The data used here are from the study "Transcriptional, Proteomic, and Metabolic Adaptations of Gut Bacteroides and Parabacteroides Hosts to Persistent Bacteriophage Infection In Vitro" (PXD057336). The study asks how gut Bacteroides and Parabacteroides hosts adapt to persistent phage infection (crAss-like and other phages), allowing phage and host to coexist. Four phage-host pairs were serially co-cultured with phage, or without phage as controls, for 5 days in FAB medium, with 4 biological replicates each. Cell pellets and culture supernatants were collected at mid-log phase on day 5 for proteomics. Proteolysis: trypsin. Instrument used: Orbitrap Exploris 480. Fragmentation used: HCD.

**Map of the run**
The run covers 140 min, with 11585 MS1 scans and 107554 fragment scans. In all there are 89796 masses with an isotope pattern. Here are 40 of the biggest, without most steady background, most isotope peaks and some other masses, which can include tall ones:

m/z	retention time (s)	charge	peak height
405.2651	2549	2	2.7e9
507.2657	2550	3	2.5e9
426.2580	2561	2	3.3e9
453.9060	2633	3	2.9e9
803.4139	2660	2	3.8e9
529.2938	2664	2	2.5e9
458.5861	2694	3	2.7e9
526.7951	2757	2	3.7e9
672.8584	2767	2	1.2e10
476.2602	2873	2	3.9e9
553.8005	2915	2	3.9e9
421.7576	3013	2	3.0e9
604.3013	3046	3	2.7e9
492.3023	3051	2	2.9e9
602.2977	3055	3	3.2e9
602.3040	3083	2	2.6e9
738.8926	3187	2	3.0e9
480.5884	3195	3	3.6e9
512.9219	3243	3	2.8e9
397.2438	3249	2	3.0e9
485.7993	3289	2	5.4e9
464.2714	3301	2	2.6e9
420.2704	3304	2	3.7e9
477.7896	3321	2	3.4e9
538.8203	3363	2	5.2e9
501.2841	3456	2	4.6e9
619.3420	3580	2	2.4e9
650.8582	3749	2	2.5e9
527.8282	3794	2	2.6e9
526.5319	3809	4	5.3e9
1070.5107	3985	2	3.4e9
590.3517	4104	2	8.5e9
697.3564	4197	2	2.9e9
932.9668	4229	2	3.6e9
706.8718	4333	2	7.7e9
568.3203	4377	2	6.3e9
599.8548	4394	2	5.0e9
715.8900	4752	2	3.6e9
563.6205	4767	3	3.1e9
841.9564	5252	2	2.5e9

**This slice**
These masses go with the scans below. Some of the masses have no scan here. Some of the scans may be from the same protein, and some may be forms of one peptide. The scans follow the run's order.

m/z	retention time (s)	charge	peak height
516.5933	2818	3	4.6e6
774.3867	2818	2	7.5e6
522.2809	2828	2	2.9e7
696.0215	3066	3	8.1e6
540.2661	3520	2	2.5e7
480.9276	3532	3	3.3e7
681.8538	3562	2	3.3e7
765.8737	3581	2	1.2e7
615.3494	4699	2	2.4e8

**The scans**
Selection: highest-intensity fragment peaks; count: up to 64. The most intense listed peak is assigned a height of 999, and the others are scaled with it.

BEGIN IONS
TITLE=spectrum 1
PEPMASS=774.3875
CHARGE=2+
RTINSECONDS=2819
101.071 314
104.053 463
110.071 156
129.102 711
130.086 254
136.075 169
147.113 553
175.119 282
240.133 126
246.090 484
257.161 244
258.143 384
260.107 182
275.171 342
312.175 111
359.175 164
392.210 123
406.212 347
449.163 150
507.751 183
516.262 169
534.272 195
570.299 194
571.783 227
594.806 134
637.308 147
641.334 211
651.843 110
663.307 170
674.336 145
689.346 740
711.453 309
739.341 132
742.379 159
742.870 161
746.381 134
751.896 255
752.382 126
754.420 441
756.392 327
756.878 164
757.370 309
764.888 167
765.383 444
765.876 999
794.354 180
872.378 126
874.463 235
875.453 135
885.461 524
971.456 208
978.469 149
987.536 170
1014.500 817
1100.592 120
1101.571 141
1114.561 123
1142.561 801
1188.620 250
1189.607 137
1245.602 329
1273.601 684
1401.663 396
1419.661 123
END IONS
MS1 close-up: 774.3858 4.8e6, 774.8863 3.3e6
Assignment: GVRQEALMEQMQK (confidence 0.99)
From: Dipeptidyl-peptidase (BILFYP9_01284, A0A6N2T0D2, Bacteroides intestinalis)
Annotated peaks: prec-NH3++ (765.88), b(9) (1014.50), b(10) (1142.56), a(2) (129.10), b(11) (1273.60), y(1) (147.11), b(8) (885.46), M immonium (104.05), prec-H2O++ (765.38), b(7) (754.42), b(12) (1401.66), y(2)-NH3 (258.14), y(3) (406.21), y(2) (275.17), a(11) (1245.60), Q immonium (101.07), y(1)-NH3 (130.09), y(2)-H2O (257.16), b(10)++ (571.78), b(6) (641.33), y(4) (534.27), b(5) (570.30), b(9)++ (507.75), internal QM (260.11), y(6) (794.35), y(5) (663.31), y(4)-H2O (516.26), y(8) (978.47), b(11)++ (637.31), a(10) (1114.56)

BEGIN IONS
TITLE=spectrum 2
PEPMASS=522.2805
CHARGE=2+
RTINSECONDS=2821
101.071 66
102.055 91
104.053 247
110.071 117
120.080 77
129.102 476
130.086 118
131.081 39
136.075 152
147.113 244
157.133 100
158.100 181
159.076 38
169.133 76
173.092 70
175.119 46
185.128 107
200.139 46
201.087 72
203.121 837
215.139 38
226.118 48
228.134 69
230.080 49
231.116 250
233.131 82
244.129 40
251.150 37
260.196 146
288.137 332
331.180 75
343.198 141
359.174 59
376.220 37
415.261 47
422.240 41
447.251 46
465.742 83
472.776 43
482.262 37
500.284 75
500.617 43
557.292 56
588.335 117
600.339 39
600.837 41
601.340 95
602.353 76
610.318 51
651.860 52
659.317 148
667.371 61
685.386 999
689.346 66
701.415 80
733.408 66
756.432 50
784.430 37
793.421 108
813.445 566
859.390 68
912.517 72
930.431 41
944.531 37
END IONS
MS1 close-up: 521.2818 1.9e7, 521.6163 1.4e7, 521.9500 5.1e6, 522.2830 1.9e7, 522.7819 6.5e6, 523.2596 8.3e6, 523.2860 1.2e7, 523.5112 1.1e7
Assignment: MVGAPPSSIGK (confidence 0.98)
From: Dipeptidyl-peptidase (BILFYP9_01284, A0A6N2T0D2, Bacteroides intestinalis)
Annotated peaks: y(7) (685.39), a(2) (203.12), y(9) (813.45), y(1)-H2O (129.10), b(3) (288.14), b(2) (231.12), M immonium (104.05), y(1) (147.11), y(7)++ (343.20), y(1)-NH3 (130.09), y(6) (588.34), a(4) (331.18), y(10) (912.52), internal VGA (228.13), y(7)-H2O (667.37), b(4) (359.17), internal GAP (226.12), internal PPSSI (482.26)

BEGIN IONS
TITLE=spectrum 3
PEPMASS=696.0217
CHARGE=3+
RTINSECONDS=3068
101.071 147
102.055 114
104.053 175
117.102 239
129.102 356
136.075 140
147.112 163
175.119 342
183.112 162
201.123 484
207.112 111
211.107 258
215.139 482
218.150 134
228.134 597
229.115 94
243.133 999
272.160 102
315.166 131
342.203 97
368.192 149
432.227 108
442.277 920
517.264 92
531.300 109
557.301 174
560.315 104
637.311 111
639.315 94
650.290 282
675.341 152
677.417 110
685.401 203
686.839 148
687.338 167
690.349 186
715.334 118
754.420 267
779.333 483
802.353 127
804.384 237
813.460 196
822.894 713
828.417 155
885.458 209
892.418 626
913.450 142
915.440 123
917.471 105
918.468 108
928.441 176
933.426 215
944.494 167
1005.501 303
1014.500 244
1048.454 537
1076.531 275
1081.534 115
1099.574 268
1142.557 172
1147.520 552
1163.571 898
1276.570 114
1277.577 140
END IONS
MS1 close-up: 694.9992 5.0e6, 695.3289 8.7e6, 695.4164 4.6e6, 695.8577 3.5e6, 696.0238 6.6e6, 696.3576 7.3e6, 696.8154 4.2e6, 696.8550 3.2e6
Compared with scan 1, the neutral mass is about 538.28 Da heavier. The peaks in common include scan 1's b(7), b(8), b(9), b(10) and b(11)++. Moved by the same mass: scan 1's y(1) to 685.40 (y(6) here), y(2) to 813.46 (y(7) here), y(3) to 944.49 (y(8) here).
Assignment: GVRQEALMEQMQKDPAVR (confidence 0.99)
From: Dipeptidyl-peptidase (BILFYP9_01284, A0A6N2T0D2, Bacteroides intestinalis)
Annotated peaks: y(4) (442.28), b(14)++ (822.89), a(2) (129.10), y(1) (175.12), b(7) (754.42), b(9) (1014.50), b(8) (885.46), y(6) (685.40), y(7) (813.46), prec-NH3+++ (690.35), M immonium (104.05), y(5) (557.30), b(10) (1142.56), y(8) (944.49), Q immonium (101.07), E immonium (102.06), b(11)++ (637.31)
Another precursor seems to contribute: IEVDEEDNSALR/2 at m/z 695.33, with b(2) (243.13), b(3) (342.20), y(5) (560.32), y(6) (675.34), y(7) (804.38), y(8) (933.43), y(9) (1048.45), y(10) (1147.52), y(11) (1276.57)

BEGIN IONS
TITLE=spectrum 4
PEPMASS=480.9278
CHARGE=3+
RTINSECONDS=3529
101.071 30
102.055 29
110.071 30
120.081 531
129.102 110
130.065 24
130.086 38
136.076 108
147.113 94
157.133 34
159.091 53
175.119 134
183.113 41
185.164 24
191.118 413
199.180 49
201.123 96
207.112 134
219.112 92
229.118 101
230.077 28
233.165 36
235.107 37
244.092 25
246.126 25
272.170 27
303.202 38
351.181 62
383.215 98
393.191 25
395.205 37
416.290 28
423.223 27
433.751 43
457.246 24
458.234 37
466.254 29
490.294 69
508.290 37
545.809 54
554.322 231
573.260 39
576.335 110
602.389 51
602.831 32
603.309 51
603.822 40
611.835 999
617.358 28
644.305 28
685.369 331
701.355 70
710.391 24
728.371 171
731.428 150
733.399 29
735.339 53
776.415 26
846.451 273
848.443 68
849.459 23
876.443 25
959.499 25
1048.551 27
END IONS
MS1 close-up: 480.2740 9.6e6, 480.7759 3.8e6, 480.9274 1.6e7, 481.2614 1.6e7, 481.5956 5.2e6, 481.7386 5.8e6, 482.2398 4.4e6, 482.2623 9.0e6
Assignment: AFDQIRDIVAHR (confidence 0.99)
From: Dipeptidyl-peptidase (BILFYP9_01284, A0A6N2T0D2, Bacteroides intestinalis)
Annotated peaks: y(10)++ (611.84), F immonium (120.08), a(2) (191.12), y(11)++ (685.37), y(9)++ (554.32), y(1) (175.12), y(3) (383.22), b(2) (219.11), y(8)++ (490.29), y(9)-NH3++ (545.81), y(7)++ (433.75), y(10)-H2O++ (602.83), H immonium (110.07), Q immonium (101.07), internal DQ (244.09), b(8) (959.50), y(6) (710.39), y(11)+++ (457.25), y(7)-NH3 (849.46)
Another precursor seems to contribute: IDESVLGVK/2 at m/z 480.27, with y(1) (147.11), b(2) (229.12), y(3) (303.20), y(6) (602.39), y(7) (731.43), y(8) (846.45)

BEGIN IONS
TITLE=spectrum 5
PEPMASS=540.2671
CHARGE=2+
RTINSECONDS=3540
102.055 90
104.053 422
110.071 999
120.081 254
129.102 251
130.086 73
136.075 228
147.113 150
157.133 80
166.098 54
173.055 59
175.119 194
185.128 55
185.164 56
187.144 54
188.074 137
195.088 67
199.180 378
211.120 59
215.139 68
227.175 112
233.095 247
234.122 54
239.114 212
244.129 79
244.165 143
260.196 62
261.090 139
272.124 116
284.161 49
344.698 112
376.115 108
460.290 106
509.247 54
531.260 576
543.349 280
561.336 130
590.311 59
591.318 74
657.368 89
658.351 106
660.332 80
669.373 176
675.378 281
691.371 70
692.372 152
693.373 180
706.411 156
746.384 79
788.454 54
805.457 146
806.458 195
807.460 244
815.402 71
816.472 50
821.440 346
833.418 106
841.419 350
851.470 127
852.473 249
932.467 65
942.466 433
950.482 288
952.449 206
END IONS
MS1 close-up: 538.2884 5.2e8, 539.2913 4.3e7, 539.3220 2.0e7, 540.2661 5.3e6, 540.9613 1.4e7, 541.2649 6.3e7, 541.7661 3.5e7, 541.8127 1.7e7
Assignment: HTGDFSLFR (confidence 0.98)
From: Dipeptidyl-peptidase (BILFYP9_01284, A0A6N2T0D2, Bacteroides intestinalis)
Annotated peaks: H immonium (110.07), prec-H2O++ (531.26), y(8) (942.47), y(7) (841.42), F immonium (120.08), b(2) (239.11), y(1) (175.12), y(5) (669.37), a(2) (211.12)
Another precursor seems to contribute: MEDYPSVLK/2 at m/z 541.26, with y(1) (147.11), y(2) (260.20), b(2) (261.09), b(3) (376.12), y(5) (543.35), y(6) (706.41), y(7) (821.44), y(8) (950.48)

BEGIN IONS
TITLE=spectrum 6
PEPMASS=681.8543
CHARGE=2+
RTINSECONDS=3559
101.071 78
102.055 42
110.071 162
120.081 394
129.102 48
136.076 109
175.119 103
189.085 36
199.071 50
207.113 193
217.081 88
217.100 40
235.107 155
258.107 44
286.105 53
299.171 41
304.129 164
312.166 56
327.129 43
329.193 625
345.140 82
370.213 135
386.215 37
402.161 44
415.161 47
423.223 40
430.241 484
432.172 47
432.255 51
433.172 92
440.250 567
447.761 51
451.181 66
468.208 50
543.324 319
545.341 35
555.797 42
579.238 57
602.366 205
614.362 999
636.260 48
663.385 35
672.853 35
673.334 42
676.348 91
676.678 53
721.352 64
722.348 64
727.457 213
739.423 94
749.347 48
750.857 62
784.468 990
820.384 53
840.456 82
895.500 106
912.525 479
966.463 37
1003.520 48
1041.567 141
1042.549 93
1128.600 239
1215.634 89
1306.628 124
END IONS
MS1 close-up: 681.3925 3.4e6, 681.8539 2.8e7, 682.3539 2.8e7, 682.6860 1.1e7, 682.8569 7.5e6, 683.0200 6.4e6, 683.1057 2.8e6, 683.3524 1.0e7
Assignment: FSSEQGIALTPGR (confidence 0.99)
From: Dipeptidyl-peptidase (BILFYP9_01284, A0A6N2T0D2, Bacteroides intestinalis)
Annotated peaks: y(6) (614.36), y(8) (784.47), y(3) (329.19), y(4) (430.24), y(9) (912.53), F immonium (120.08), y(5) (543.32), y(11) (1128.60), a(2) (207.11), b(3)-H2O (304.13), b(2) (235.11), y(10) (1041.57), y(9)-NH3 (895.50), y(1) (175.12), b(4)-H2O (433.17), y(12) (1215.63), internal SE (217.08), internal SEQ (345.14), Q immonium (101.07), b(4) (451.18), a(7) (721.35), b(5) (579.24), y(3)-NH3 (312.17), b(8) (820.38), y(9)-H2O++ (447.76), internal SE-H2O (199.07), b(7) (749.35), b(6) (636.26), internal SSEQ (432.17), internal SEQG (402.16), internal EQ (258.11), internal SEQ-H2O (327.13), prec-NH3++ (673.33), y(11)-H2O++ (555.80), E immonium (102.06), y(6)-NH3++ (299.17), b(2)-H2O (217.10), prec-H2O++ (672.85)
Another precursor seems to contribute: LLDRNDLYSSEHGIGSIR/3 at m/z 682.35, with y(4) (432.26), y(5) (545.34), y(6) (602.37), y(7) (739.42), b(7) (840.46), b(8) (1003.52), b(11) (1306.63)

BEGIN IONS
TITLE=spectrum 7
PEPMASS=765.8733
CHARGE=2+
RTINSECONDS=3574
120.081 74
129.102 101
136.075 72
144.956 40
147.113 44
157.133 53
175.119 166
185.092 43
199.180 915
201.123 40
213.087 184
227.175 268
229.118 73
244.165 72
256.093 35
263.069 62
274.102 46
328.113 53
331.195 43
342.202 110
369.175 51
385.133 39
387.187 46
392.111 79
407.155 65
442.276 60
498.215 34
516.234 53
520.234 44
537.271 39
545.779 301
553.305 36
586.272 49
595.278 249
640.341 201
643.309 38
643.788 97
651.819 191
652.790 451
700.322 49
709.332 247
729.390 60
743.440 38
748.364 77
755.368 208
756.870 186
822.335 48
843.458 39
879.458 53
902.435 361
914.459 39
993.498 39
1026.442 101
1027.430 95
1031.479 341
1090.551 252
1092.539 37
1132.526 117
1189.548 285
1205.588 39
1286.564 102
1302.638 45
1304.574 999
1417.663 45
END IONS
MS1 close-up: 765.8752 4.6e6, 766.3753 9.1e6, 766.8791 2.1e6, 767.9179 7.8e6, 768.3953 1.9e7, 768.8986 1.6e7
Assignment: IDPDPNGTNYLSPK (confidence 0.99)
From: Dipeptidyl-peptidase (BILFYP9_01284, A0A6N2T0D2, Bacteroides intestinalis)
Annotated peaks: y(10)++ (545.78), y(10) (1090.55), y(13)++ (709.33), y(12)++ (651.82), prec-H2O++ (756.87), y(1)-H2O (129.10), b(2) (229.12), Y immonium (136.08), y(2) (244.17), internal DPD (328.11), y(8) (879.46), y(13)-H2O++ (700.32), y(12) (1302.64), y(13) (1417.66), y(1) (147.11), y(3) (331.20), a(2) (201.12), y(10)-NH3++ (537.27), y(9) (993.50), y(11) (1205.59), y(12)-NH3++ (643.31)

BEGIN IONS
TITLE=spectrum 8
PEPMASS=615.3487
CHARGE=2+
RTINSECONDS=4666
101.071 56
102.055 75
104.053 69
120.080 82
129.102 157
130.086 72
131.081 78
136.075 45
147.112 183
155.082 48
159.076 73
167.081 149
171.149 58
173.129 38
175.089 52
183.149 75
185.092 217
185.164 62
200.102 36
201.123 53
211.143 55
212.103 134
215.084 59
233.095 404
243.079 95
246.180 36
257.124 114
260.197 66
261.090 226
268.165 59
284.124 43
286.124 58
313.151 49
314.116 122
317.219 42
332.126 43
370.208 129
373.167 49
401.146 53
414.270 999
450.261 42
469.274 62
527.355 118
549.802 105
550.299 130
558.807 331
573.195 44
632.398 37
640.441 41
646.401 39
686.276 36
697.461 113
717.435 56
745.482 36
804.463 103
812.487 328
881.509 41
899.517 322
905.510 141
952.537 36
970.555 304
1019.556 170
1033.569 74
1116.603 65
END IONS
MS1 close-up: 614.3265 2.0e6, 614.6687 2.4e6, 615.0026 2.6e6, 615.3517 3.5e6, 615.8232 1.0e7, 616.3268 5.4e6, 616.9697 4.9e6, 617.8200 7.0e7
Assignment: IPNTSAMLAALK (confidence 0.99)
From: Dipeptidyl-peptidase (BILFYP9_01284, A0A6N2T0D2, Bacteroides intestinalis)
Annotated peaks: y(11)++ (558.81), y(1) (147.11), y(10) (1019.56), y(1)-H2O (129.10), y(9) (905.51), y(11)-NH3++ (550.30), y(11)-H2O++ (549.80), y(8) (804.46), a(2) (183.15), y(1)-NH3 (130.09), M immonium (104.05), y(2) (260.20), y(11) (1116.60), y(7) (717.44), b(2) (211.14), internal PNT (313.15), y(6) (646.40)

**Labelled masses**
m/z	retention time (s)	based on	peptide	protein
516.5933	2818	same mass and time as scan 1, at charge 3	GVRQEALMEQMQK	Dipeptidyl-peptidase (A0A6N2T0D2)
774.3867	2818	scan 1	GVRQEALMEQMQK	Dipeptidyl-peptidase (A0A6N2T0D2)
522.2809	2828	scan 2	MVGAPPSSIGK	Dipeptidyl-peptidase (A0A6N2T0D2)
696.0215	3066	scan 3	GVRQEALMEQMQKDPAVR	Dipeptidyl-peptidase (A0A6N2T0D2)
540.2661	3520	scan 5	HTGDFSLFR	Dipeptidyl-peptidase (A0A6N2T0D2)
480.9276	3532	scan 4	AFDQIRDIVAHR	Dipeptidyl-peptidase (A0A6N2T0D2)
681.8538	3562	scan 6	FSSEQGIALTPGR	Dipeptidyl-peptidase (A0A6N2T0D2)
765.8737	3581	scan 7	IDPDPNGTNYLSPK	Dipeptidyl-peptidase (A0A6N2T0D2)
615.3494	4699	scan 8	IPNTSAMLAALK	Dipeptidyl-peptidase (A0A6N2T0D2)

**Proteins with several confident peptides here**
- Scans 1, 2, 3, 4, 5, 6, 7 and 8: 8 peptides of Dipeptidyl-peptidase (BILFYP9_01284, A0A6N2T0D2, Bacteroides intestinalis). These scans cover residues 140-153, 162-174, 200-210, 223-231, 303-320, 375-386 and 409-420 of its 720 residues.